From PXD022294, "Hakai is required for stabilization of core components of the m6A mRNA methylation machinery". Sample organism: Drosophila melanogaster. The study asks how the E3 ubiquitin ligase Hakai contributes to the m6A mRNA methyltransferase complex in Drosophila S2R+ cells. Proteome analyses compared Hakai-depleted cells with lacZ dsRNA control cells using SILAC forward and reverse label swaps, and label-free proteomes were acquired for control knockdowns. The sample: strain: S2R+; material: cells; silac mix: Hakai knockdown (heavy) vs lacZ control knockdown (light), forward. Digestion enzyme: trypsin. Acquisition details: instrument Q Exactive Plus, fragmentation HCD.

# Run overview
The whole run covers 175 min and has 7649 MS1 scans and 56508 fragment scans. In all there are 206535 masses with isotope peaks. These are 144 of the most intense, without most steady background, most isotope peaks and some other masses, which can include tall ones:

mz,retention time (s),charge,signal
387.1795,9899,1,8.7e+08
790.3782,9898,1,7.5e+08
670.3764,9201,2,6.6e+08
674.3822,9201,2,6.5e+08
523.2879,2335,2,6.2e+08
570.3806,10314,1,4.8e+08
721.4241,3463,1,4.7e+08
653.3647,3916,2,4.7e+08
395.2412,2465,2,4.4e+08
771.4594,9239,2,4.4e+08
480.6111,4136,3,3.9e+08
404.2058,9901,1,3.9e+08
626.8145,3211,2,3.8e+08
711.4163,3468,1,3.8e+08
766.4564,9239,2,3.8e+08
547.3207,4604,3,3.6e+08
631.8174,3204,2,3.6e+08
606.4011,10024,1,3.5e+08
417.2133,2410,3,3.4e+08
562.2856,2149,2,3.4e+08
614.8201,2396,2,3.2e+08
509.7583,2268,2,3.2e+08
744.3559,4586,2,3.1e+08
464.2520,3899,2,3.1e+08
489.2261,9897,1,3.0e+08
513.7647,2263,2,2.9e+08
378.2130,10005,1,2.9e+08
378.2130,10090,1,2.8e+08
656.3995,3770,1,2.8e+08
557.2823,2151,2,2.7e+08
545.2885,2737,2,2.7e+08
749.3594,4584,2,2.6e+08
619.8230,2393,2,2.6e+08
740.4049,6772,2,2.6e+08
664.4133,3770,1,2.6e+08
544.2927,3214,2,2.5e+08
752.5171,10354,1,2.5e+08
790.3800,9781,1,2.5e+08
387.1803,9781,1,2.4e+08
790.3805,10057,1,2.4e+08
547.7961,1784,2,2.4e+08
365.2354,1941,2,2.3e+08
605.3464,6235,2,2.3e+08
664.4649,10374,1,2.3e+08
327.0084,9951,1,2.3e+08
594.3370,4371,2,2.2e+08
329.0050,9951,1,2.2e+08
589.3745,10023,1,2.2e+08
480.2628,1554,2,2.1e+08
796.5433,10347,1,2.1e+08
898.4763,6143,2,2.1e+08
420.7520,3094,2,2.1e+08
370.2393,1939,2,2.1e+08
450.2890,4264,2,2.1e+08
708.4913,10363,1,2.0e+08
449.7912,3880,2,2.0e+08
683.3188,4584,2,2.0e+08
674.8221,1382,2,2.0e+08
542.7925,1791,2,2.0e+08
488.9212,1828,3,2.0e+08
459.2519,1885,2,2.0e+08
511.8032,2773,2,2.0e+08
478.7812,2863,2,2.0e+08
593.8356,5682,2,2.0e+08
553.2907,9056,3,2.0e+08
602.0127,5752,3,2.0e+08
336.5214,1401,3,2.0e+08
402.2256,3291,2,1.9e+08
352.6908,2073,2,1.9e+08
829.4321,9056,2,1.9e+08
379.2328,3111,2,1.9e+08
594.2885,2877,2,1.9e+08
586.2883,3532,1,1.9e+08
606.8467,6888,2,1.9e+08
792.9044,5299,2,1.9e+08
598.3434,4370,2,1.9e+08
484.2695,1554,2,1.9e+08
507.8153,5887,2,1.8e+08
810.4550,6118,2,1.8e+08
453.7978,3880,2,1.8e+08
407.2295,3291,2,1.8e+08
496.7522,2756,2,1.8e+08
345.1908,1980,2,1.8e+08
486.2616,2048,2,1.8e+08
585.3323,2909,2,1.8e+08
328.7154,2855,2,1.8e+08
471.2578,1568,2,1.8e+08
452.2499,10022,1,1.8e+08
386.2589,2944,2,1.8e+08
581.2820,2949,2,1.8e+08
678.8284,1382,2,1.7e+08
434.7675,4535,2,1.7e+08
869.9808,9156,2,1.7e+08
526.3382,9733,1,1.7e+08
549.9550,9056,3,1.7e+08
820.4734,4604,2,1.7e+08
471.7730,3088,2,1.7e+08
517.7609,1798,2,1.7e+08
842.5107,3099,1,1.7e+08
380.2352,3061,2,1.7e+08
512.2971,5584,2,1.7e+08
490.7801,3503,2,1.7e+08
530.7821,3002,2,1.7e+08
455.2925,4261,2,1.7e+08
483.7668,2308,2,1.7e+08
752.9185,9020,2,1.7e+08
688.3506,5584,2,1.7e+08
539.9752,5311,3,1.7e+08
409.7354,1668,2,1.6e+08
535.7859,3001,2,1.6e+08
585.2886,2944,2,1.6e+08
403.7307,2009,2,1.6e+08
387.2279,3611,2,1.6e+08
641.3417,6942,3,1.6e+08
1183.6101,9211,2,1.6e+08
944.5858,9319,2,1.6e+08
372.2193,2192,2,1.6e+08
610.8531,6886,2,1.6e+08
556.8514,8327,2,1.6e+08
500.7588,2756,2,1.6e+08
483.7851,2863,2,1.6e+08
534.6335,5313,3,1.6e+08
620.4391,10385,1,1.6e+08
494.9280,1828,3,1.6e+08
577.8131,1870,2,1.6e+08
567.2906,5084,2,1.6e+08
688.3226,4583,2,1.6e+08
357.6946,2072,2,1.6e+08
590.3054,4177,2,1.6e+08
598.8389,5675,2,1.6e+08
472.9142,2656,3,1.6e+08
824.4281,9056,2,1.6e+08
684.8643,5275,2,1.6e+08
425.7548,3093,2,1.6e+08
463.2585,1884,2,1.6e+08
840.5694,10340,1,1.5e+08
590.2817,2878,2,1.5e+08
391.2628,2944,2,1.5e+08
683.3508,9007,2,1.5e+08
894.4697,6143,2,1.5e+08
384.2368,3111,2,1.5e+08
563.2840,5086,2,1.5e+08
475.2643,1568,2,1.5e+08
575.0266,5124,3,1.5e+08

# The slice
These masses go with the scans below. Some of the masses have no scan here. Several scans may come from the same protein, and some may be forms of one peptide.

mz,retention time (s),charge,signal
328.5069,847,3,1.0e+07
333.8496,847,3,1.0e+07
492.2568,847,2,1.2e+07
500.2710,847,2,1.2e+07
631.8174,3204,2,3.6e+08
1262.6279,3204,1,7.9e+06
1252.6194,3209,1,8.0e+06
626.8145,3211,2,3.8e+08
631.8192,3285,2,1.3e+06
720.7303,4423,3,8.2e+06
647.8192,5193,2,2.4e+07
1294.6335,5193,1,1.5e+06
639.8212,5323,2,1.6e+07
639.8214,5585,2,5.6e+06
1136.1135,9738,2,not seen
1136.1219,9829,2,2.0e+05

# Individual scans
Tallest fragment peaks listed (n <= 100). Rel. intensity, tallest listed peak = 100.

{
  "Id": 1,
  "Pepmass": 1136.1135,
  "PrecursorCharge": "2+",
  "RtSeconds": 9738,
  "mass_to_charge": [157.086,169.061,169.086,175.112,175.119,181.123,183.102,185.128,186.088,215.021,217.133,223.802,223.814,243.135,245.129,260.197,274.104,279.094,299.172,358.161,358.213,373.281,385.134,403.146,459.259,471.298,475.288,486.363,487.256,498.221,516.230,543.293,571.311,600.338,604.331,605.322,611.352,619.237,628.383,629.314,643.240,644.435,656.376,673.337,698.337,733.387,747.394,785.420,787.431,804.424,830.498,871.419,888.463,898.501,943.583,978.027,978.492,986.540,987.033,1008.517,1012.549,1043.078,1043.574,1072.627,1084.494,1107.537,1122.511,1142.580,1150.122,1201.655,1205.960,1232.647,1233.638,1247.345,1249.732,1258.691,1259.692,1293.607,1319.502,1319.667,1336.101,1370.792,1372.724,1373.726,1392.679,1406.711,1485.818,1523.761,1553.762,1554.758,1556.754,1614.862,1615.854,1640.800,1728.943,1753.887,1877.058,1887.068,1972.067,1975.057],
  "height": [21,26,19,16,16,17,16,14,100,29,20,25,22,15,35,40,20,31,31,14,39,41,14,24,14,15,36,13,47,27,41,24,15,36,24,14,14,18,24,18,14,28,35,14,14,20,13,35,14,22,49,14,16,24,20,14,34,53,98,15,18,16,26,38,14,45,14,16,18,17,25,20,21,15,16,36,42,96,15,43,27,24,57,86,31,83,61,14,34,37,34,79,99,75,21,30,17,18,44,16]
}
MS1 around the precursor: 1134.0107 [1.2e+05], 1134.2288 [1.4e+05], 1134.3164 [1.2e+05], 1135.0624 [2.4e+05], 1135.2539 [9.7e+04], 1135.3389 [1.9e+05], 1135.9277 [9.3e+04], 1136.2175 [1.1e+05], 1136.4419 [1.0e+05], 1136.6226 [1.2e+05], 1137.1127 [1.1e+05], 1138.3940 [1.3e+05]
Plausible peptides:
1. GQLPFIELNGEEIADSAIIIK isolated at M+1 (confidence 0.85)
From: Failed axon connections (fax, Q95RI5)
Fragment annotation: b2-NH3 at 169.061, b2 at 186.088, y2 at 260.197, int(ADS) at 274.104, b3 at 299.172, int(LPF) at 358.213, y3 at 373.281, int(LPFI) at 471.298, y4 at 486.363, int(PFIE) at 487.256, b5 at 543.293, int(PFIEL) at 600.338, a6 at 628.383, y6 at 644.435, b6 at 656.376, b7 at 785.420, y8 at 830.498, b8 at 898.501, y9 at 943.583, y18-NH3^2 at 978.027, y18^2 at 986.540, b9 at 1012.549, y19^2 at 1043.078, y19^2 M+1 at 1043.574, y10 at 1072.627, y12 at 1258.691, y12 M+1 at 1259.692, y13 at 1372.724, y13 M+1 at 1373.726, y14 at 1485.818, y15 at 1614.862, y15 M+1 at 1615.854, y18 at 1972.067

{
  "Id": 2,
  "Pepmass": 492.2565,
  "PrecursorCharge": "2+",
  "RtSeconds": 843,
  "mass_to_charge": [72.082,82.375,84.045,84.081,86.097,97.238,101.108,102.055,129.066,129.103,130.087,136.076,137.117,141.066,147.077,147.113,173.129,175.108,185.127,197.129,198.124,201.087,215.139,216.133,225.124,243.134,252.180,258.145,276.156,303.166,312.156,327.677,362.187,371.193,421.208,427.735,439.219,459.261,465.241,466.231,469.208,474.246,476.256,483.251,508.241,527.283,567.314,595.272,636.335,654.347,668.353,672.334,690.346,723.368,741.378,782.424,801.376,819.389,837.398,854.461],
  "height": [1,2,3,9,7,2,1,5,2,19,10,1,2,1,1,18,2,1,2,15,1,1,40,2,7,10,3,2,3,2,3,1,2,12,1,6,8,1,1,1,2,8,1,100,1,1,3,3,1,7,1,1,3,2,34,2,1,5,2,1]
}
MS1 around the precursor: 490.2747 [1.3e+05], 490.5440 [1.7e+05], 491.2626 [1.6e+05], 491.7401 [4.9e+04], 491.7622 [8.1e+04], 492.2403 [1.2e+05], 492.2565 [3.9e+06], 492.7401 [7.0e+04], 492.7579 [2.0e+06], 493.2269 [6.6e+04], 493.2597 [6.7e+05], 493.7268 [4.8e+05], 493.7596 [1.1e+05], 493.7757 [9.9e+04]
Plausible peptides:
1. ELSSKYEK (confidence 0.99)
From: Failed axon connections (fax, Q95RI5)
Fragment annotation: E-H2O immonium at 84.045, K-NH3 immonium at 84.081, L/I immonium at 86.097, K immonium at 101.108, a1 at 102.055, y1-H2O at 129.103, y1-NH3 at 130.087, Y immonium at 136.076, y1 at 147.113, int(SK-H2O) at 198.124, a2 at 215.139, int(SK) at 216.133, b2-H2O at 225.124, b2 at 243.134, y2-H2O at 258.145, y2 at 276.156, int(SSK) at 303.166, b3-H2O at 312.156, y5^2 at 327.677, y6-H2O^2 at 362.187, y6^2 at 371.193, y3-H2O at 421.208, y7^2 at 427.735, y3 at 439.219, int(SSKY) at 466.231, parent-H2O^2 at 483.251, int(SKYE) at 508.241, b5-H2O at 527.283, y4 at 567.314, y5-H2O at 636.335, y5 at 654.347, b6-H2O at 690.346, y6-H2O at 723.368, y6 at 741.378, b7-H2O at 819.389, b7 at 837.398, y7 at 854.461

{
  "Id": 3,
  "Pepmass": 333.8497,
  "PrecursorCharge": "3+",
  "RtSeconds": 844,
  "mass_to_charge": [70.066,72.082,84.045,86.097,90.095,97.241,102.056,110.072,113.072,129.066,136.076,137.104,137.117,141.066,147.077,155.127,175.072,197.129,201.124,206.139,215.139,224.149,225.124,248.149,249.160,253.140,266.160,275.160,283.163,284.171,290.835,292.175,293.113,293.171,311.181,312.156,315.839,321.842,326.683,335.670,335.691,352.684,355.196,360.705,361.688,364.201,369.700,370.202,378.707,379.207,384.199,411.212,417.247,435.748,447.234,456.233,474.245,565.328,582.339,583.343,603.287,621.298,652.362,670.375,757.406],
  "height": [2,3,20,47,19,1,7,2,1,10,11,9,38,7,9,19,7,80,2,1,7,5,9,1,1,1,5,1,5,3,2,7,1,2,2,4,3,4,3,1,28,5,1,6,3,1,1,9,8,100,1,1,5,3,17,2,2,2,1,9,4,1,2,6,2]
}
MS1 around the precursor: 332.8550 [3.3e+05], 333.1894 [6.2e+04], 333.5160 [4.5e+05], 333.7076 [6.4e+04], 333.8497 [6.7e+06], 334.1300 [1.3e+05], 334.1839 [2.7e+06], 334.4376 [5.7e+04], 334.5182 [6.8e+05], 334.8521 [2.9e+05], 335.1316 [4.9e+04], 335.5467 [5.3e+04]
Against scan 2, the neutral mass is about 16.03 Da heavier. Shifted by that mass, divided by the ion's charge: that scan's y4 to 583.343, y5 to 670.375, y5^2 to 335.691, y6 to 757.406, y6^2 to 379.207.
Plausible peptides:
1. ELSSK(+8.01)YEK(+8.01) (confidence 0.99)
From: Failed axon connections (fax, Q95RI5)
Fragment annotation: E-H2O immonium at 84.045, L/I immonium at 86.097, a1 at 102.056, Y immonium at 136.076, y1-H2O at 137.117, int(SS-CO) at 147.077, y1 at 155.127, int(SS) at 175.072, int(LS) at 201.124, int(SK(+8.01)-H2O) at 206.139, a2 at 215.139, int(SK(+8.01)) at 224.149, b2-H2O at 225.124, y6^3 at 253.140, y2-H2O at 266.160, y2 at 284.171, y7^3 at 290.835, y4^2 at 292.175, int(YE) at 293.113, int(SSK(+8.01)-H2O) at 293.171, int(SSK(+8.01)) at 311.181, b3-H2O at 312.156, y5-H2O^2 at 326.683, y5^2 at 335.691, y6-H2O^2 at 370.202, y6^2 at 379.207, y7^2 at 435.748, y3 at 447.234, int(SSK(+8.01)Y) at 474.245, y4-H2O at 565.328, y4 at 583.343, y5-H2O at 652.362, y5 at 670.375, y6 at 757.406

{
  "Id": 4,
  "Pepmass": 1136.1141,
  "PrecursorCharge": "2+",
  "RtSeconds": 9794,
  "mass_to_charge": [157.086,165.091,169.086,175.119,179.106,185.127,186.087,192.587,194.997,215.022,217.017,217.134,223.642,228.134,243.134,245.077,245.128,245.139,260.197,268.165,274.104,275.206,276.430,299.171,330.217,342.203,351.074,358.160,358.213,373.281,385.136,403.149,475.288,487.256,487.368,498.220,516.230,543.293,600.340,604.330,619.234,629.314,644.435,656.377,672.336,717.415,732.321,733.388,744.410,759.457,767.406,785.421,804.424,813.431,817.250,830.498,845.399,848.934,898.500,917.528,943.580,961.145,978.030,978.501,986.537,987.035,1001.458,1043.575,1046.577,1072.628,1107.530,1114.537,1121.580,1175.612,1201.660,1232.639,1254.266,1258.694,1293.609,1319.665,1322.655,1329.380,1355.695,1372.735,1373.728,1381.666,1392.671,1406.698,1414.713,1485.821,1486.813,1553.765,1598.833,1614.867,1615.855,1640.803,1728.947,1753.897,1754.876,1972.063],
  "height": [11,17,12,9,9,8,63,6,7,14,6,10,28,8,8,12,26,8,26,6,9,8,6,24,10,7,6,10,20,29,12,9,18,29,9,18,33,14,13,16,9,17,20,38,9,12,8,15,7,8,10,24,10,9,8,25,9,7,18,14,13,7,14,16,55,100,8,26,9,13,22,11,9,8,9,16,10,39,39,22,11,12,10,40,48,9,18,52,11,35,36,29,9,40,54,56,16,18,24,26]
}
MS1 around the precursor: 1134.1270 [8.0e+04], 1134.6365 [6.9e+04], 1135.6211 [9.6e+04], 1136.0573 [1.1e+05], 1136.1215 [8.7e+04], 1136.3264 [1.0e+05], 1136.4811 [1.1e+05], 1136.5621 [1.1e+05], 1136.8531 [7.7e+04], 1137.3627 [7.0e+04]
Plausible peptides:
1. GQLPFIELN(+0.98)GEEIADSAIIIK (confidence 0.95)
From: Failed axon connections (fax, Q95RI5)
Fragment annotation: b2 at 186.087, y2 at 260.197, int(ADS) at 274.104, b3 at 299.171, int(ELN(+0.98)) at 358.160, int(LPF) at 358.213, y3 at 373.281, int(PFIE) at 487.256, b5 at 543.293, int(PFIEL) at 600.340, y6 at 644.435, b6 at 656.377, y7 at 759.457, b7-H2O at 767.406, b7 at 785.421, y8 at 830.498, b8 at 898.500, y9 at 943.580, y18-H2O^2 at 978.030, y18-NH3^2 at 978.501, y18^2 at 987.035, y19^2 at 1043.575, y10 at 1072.628, y11 at 1201.660, y12 at 1258.694, y13-H2O at 1355.695, y13 at 1373.728, y14 at 1486.813, y15-NH3 at 1598.833, y15 at 1615.855, y16 at 1728.947

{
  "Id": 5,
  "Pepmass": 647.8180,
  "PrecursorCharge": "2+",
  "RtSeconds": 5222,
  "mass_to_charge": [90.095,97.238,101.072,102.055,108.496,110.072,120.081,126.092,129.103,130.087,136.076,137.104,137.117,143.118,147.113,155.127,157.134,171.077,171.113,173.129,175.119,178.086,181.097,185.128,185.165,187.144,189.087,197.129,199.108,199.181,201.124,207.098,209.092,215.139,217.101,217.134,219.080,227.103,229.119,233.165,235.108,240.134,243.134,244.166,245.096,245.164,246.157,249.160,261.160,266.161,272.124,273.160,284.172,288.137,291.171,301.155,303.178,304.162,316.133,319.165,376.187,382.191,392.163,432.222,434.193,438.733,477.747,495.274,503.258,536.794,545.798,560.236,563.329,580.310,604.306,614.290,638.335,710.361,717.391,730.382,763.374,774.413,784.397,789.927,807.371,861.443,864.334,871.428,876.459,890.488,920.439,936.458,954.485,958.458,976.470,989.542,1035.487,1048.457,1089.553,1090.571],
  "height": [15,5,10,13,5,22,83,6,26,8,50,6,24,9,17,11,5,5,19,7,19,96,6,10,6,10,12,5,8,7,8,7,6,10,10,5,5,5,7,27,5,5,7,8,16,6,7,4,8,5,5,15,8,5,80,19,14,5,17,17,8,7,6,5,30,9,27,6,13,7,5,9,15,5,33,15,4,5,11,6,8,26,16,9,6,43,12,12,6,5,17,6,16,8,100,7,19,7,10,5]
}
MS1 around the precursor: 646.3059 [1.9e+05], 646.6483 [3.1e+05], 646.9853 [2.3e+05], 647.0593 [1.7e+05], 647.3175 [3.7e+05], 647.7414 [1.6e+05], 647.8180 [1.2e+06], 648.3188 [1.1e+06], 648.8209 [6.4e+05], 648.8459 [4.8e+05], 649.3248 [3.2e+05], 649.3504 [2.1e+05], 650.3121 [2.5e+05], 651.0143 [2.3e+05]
Plausible peptides:
1. (+42.01)-YLDSGLTAEQR (confidence 0.80)
From: Failed axon connections (fax, Q95RI5), if the peptide is right
Fragment annotation: Q immonium at 101.072, E immonium at 102.055, Y immonium at 136.076, int(GL-CO) at 143.118, int(GL) at 171.113, y1 at 175.119, a1 at 178.086, int(LT-CO) at 187.144, int(LT-H2O) at 197.129, int(LD-CO) at 201.124, int(LT) at 215.139, int(LD) at 229.119, a2 at 291.171, b2-H2O at 301.155, y2 at 303.178, b2 at 319.165, y3 at 432.222, b3 at 434.193, y4 at 503.258, b5-H2O at 560.236, y5 at 604.306, y6 at 717.391, y7 at 774.413, y8 at 861.443, y9-H2O at 958.458, y9 at 976.470, y10 at 1089.553

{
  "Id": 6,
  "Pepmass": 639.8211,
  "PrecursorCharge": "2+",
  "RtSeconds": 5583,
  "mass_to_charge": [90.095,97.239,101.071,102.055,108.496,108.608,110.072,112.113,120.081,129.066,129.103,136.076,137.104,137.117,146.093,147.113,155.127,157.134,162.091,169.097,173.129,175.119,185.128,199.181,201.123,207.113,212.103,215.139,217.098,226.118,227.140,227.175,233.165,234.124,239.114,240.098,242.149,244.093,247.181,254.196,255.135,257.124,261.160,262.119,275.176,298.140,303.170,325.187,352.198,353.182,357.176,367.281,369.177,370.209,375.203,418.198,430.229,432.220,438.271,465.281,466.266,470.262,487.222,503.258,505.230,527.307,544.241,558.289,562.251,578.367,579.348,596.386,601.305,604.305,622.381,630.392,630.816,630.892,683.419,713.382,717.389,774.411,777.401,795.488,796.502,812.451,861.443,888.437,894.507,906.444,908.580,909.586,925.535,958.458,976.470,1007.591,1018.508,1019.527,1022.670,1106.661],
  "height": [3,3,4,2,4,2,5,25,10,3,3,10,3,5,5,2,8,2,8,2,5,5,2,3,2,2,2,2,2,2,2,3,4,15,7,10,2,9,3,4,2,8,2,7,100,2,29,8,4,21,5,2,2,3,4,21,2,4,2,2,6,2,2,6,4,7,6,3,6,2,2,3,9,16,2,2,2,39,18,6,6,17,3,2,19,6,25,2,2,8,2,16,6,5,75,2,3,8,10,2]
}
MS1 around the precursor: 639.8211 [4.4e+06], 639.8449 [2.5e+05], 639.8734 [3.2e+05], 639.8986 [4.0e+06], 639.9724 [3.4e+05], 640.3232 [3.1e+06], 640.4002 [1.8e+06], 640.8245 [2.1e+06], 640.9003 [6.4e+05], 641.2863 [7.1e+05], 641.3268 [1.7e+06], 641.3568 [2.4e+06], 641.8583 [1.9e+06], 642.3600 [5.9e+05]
Plausible peptides:
1. (+26.02)-YLDSGLTAEQR (confidence 0.80)
From: Failed axon connections (fax, Q95RI5), if the peptide is right
Fragment annotation: Q immonium at 101.071, E immonium at 102.055, Y immonium at 136.076, a1 at 162.091, y1 at 175.119, int(LT) at 215.139, a2 at 275.176, b2 at 303.170, b3 at 418.198, y3 at 432.220, b4-H2O at 487.222, y4 at 503.258, b4 at 505.230, b5-H2O at 544.241, b5 at 562.251, y5 at 604.305, parent-H2O^2 at 630.816, y6 at 717.389, y7 at 774.411, y8 at 861.443, b9-H2O at 958.458, b9 at 976.470

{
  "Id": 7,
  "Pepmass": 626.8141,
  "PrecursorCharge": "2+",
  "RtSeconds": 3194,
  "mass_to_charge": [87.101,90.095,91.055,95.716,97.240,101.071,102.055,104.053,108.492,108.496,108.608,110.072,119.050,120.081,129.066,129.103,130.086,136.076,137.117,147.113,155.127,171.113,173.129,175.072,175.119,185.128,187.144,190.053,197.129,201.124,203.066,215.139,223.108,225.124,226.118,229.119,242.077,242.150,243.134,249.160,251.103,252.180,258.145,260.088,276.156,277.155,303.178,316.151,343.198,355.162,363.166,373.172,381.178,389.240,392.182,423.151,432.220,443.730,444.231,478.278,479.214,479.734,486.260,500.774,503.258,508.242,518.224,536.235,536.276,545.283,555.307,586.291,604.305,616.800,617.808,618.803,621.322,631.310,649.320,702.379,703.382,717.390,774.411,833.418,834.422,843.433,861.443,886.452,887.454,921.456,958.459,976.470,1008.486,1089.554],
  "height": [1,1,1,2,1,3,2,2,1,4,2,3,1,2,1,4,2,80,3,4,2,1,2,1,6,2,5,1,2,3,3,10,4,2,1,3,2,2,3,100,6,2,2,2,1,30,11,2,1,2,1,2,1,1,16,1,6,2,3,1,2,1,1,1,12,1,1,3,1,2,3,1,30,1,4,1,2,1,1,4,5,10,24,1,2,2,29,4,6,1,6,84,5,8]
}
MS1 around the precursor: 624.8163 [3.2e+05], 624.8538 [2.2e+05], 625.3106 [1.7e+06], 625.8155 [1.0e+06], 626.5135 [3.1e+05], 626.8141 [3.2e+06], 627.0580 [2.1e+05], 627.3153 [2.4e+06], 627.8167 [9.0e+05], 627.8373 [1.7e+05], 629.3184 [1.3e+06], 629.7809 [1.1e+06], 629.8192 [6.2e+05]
Plausible peptides:
1. YLDSGLTAEQR (confidence 0.99)
From: Failed axon connections (fax, Q95RI5)
Fragment annotation: Q immonium at 101.071, E immonium at 102.055, Y immonium at 136.076, int(GL) at 171.113, int(DS-CO) at 175.072, y1 at 175.119, int(LT-CO) at 187.144, int(LT-H2O) at 197.129, int(LD-CO) at 201.124, int(DS) at 203.066, int(LT) at 215.139, int(LD) at 229.119, int(DSG-H2O) at 242.077, a2 at 249.160, int(SGL) at 258.145, int(DSG) at 260.088, b2 at 277.155, y2 at 303.178, int(LDS) at 316.151, int(GLTA) at 343.198, int(LDSG) at 373.172, b3 at 392.182, y3 at 432.220, b4 at 479.214, y9-H2O^2 at 479.734, y4 at 503.258, a5 at 508.242, b5-H2O at 518.224, b5 at 536.235, y10-H2O^2 at 536.276, y10^2 at 545.283, y5-H2O at 586.291, y5 at 604.305, parent-H2O^2 at 617.808, a6 at 621.322, b6-H2O at 631.310, b6 at 649.320, y6 at 717.390, y7 at 774.411, y8-H2O at 843.433, y8 at 861.443, y9-H2O at 958.459, y9 at 976.470, y10 at 1089.554

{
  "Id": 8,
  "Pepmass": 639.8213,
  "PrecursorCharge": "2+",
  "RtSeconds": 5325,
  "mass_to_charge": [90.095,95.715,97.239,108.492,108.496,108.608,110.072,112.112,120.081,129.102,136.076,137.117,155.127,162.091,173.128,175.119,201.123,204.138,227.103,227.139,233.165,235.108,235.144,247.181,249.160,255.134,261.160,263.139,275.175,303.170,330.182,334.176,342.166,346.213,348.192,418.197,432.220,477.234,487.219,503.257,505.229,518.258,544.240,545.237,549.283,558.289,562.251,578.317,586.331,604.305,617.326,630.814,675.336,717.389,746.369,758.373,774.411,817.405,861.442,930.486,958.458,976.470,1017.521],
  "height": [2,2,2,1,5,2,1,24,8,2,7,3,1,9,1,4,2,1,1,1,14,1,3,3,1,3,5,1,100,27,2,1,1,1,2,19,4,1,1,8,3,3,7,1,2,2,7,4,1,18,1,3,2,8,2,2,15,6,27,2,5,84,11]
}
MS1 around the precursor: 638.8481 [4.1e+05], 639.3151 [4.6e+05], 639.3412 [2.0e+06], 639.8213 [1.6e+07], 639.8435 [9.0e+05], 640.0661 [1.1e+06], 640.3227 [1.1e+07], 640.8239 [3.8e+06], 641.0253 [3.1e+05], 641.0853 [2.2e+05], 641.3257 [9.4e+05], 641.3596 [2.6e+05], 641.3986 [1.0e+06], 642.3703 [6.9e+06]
Against scan 7, this peptide measures about 26.01 Da heavier. Recurring here: that scan's y1, y3, y4, y5, y6, y7 and y8. Shifted by that mass: that scan's b2 to 303.170, b3 to 418.197, b4 to 505.229, b5 to 562.251, b6 to 675.336.
Plausible peptides:
1. (+26.02)-YLDSGLTAEQR (confidence 0.70)
From: Failed axon connections (fax, Q95RI5), if the peptide is right
Fragment annotation: Y immonium at 136.076, a1 at 162.091, y1 at 175.119, a2 at 275.175, b2 at 303.170, b3 at 418.197, y3 at 432.220, a4 at 477.234, b4-H2O at 487.219, y4 at 503.257, b4 at 505.229, b5-H2O at 544.240, b5 at 562.251, y5 at 604.305, parent-H2O^2 at 630.814, b6 at 675.336, y6 at 717.389, b7-H2O at 758.373, y7 at 774.411, y8 at 861.442, b9-H2O at 958.458, b9 at 976.470

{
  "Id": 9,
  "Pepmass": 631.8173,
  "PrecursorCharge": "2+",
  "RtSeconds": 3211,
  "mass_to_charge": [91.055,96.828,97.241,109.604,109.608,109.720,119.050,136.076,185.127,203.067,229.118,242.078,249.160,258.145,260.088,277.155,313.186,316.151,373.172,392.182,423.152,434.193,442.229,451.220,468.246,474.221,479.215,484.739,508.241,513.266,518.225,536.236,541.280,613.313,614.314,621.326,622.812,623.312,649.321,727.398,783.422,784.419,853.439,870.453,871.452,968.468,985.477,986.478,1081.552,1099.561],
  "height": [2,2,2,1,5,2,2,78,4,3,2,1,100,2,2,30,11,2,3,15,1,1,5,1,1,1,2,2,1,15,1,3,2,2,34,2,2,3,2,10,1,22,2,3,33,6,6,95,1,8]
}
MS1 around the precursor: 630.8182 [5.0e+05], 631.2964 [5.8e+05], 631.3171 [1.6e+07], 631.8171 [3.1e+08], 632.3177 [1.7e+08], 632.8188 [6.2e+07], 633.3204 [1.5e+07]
Relative to scan 7, the neutral mass is about 10.01 Da heavier. Shared peaks include that scan's b2, b3, b4, b5 and b6. Shifted by that mass: that scan's y1 to 185.127, y2 to 313.186, y3 to 442.229, y4 to 513.266, y5 to 614.314.
Plausible peptides:
1. YLDSGLTAEQR(+10.01) (confidence 0.99)
From: Failed axon connections (fax, Q95RI5)
Fragment annotation: Y immonium at 136.076, y1 at 185.127, int(DS) at 203.067, int(LD) at 229.118, int(DSG-H2O) at 242.078, a2 at 249.160, int(SGL) at 258.145, int(DSG) at 260.088, b2 at 277.155, y2 at 313.186, int(LDS) at 316.151, int(LDSG) at 373.172, b3 at 392.182, y3 at 442.229, a4 at 451.220, b4 at 479.215, y9-H2O^2 at 484.739, a5 at 508.241, y4 at 513.266, b5-H2O at 518.225, b5 at 536.236, y10-H2O^2 at 541.280, y5 at 614.314, a6 at 621.326, parent-H2O^2 at 622.812, parent-H2O^2 M+1 at 623.312, b6 at 649.321, y6 at 727.398, y7 at 784.419, y8-H2O at 853.439, y8 at 871.452, y9-H2O at 968.468, y9 at 986.478, y10-H2O at 1081.552, y10 at 1099.561

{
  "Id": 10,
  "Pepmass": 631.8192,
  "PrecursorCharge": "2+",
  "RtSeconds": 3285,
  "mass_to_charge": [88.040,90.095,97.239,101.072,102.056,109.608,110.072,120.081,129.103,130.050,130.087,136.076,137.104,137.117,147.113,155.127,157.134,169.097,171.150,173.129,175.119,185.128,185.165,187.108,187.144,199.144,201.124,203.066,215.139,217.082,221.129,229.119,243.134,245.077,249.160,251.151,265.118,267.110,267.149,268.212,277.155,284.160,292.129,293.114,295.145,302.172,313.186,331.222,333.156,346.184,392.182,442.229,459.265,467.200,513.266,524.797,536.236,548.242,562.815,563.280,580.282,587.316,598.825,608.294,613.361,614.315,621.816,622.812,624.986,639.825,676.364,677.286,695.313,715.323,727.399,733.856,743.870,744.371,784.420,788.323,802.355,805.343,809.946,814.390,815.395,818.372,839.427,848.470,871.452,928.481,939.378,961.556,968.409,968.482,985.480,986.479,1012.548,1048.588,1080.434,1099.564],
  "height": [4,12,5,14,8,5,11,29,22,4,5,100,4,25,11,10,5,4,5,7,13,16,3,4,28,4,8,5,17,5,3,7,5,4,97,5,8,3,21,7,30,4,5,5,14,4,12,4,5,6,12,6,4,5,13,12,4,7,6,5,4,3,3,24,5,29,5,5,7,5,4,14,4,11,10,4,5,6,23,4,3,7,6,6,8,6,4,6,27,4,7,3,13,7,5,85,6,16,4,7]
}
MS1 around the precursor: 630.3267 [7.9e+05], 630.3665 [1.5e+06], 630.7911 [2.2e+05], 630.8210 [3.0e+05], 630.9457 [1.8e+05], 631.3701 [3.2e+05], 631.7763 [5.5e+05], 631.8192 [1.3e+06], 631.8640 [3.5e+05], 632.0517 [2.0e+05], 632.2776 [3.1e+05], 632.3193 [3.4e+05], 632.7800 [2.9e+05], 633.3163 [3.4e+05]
Same precursor as scan 9. Shared peaks include that scan's y3, y4, y5, y6, y7, y8, y9 and y10.
Plausible peptides:
1. YLDSGLTAEQR(+10.01) (confidence 0.99)
From: Failed axon connections (fax, Q95RI5)
Fragment annotation: D immonium at 88.040, Q immonium at 101.072, E immonium at 102.056, Y immonium at 136.076, y1 at 185.128, int(LT-CO) at 187.144, int(LD-CO) at 201.124, int(DS) at 203.066, int(LT) at 215.139, int(LD) at 229.119, a2 at 249.160, b2 at 277.155, y2 at 313.186, b3 at 392.182, y3 at 442.229, y4 at 513.266, b5 at 536.236, y5 at 614.315, parent-H2O^2 at 622.812, y6 at 727.399, y7 at 784.420, y8 at 871.452, y9 at 986.479, y10 at 1099.564

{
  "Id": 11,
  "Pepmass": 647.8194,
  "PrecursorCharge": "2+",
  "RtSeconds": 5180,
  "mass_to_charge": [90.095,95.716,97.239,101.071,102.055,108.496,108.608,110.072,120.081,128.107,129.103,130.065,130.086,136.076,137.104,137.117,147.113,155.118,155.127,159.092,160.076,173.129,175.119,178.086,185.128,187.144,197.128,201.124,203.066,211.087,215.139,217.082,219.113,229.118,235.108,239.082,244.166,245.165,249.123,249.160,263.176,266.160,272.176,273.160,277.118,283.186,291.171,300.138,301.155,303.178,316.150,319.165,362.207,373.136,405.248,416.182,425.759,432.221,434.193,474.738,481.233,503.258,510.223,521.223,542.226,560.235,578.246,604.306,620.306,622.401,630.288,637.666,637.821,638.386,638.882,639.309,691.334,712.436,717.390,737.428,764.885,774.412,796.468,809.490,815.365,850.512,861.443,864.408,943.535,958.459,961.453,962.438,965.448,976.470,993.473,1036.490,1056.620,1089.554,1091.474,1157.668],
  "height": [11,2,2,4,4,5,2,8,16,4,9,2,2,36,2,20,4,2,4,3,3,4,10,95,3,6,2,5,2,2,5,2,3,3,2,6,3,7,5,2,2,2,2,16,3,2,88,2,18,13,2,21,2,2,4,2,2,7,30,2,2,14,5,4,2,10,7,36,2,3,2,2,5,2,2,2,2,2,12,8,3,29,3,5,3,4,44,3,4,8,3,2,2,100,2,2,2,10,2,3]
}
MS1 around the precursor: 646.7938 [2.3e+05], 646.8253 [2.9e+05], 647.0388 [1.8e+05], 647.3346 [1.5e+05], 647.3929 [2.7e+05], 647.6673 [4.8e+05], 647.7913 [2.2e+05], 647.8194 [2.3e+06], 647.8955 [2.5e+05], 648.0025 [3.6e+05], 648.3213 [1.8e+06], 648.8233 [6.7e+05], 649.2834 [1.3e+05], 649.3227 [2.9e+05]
Relative to scan 7, this peptide measures about 42.01 Da heavier. Shared peaks include that scan's y3, y4, y5, y6, y7, y8, y9 and y10. Shifted by that mass: that scan's b2 to 319.165, b3 to 434.193, b4 to 521.223, b5 to 578.246, b6 to 691.334.
Plausible peptides:
1. (+42.01)-YLDSGLTAEQR (confidence 0.85)
From: Failed axon connections (fax, Q95RI5)
Fragment annotation: Q immonium at 101.071, E immonium at 102.055, Y immonium at 136.076, y1 at 175.119, a1 at 178.086, int(LT-CO) at 187.144, int(LT-H2O) at 197.128, int(LD-CO) at 201.124, int(DS) at 203.066, int(LT) at 215.139, int(LD) at 229.118, a2 at 291.171, b2-H2O at 301.155, y2 at 303.178, int(LDS) at 316.150, b2 at 319.165, b3-H2O at 416.182, y3 at 432.221, b3 at 434.193, y4 at 503.258, b4 at 521.223, b5-H2O at 560.235, b5 at 578.246, y5 at 604.306, parent-NH3^2 at 639.309, b6 at 691.334, y6 at 717.390, y7 at 774.412, y8 at 861.443, y9-H2O at 958.459, y9 at 976.470, y10 at 1089.554

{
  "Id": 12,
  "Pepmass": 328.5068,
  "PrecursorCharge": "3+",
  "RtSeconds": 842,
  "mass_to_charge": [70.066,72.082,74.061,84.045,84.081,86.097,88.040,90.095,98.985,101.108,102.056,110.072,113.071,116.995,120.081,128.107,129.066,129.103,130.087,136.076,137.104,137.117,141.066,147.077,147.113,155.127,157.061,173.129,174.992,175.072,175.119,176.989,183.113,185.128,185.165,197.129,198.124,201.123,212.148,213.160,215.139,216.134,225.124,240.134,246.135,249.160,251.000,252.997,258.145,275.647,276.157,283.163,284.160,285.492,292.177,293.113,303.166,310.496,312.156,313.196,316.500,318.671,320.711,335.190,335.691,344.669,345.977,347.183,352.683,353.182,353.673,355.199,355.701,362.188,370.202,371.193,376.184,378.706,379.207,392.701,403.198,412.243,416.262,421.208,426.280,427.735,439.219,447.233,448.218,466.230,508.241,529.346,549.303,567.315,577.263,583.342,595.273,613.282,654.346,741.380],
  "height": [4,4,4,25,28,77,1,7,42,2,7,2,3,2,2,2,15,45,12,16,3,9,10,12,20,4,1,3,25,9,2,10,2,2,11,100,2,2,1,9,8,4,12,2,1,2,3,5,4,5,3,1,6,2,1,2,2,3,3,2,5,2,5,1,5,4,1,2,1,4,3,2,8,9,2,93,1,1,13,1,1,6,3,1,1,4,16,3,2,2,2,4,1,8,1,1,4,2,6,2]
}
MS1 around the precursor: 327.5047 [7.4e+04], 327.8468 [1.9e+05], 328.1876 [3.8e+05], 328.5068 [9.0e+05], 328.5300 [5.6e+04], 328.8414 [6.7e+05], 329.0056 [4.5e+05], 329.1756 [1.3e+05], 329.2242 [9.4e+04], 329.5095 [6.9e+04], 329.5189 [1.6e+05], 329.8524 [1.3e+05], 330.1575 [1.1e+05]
The same neutral mass as scan 2, at another charge and at about the same time. Recurring here: scan 2's y1, y2, y3, y4, y5, y6, y6^2 and y7^2.
Plausible peptides:
1. ELSSKYEK (confidence 0.99)
From: Failed axon connections (fax, Q95RI5)
Fragment annotation: y1^2 at 74.061, E-H2O immonium at 84.045, K-NH3 immonium at 84.081, L/I immonium at 86.097, K immonium at 101.108, a1 at 102.056, y1-H2O at 129.103, y1-NH3 at 130.087, Y immonium at 136.076, y1 at 147.113, a2 at 215.139, b2-H2O at 225.124, y2-H2O at 258.145, y4-NH3^2 at 275.647, y2 at 276.157, y4^2 at 284.160, y7^3 at 285.492, int(SSK) at 303.166, b3-H2O at 312.156, y5-H2O^2 at 318.671, y6-H2O^2 at 362.188, y6^2 at 371.193, y3-H2O at 421.208, y7^2 at 427.735, y3 at 439.219, int(SSKY) at 466.230, int(SKYE) at 508.241, y4-H2O at 549.303, y4 at 567.315, y5 at 654.346, y6 at 741.380

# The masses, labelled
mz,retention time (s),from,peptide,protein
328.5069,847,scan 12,ELSSKYEK,fax
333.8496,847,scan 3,ELSSK(+8.01)YEK(+8.01),fax
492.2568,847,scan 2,ELSSKYEK,fax
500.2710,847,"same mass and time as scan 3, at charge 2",ELSSK(+8.01)YEK(+8.01),fax
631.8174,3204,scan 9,YLDSGLTAEQR(+10.01),fax
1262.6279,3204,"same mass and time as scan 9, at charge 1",YLDSGLTAEQR(+10.01),fax
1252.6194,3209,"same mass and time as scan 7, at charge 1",YLDSGLTAEQR,fax
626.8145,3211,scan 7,YLDSGLTAEQR,fax
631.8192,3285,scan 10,YLDSGLTAEQR(+10.01),fax
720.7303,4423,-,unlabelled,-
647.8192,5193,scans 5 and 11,(+42.01)-YLDSGLTAEQR,fax
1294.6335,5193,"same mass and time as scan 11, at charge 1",(+42.01)-YLDSGLTAEQR,fax
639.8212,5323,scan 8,(+26.02)-YLDSGLTAEQR (uncertain),"fax, if the peptide is right"
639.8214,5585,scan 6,(+26.02)-YLDSGLTAEQR (uncertain),"fax, if the peptide is right"
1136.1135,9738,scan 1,GQLPFIELNGEEIADSAIIIK isolated at M+1,fax
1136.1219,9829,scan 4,GQLPFIELN(+0.98)GEEIADSAIIIK,fax

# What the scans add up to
- Scans 1, 2, 3, 4, 7, 9, 10, 11 and 12: 3 peptides of Failed axon connections (fax, Q95RI5). These scans cover residues 152-191 of its 418 residues. Scans 5, 6 and 8 may belong here too.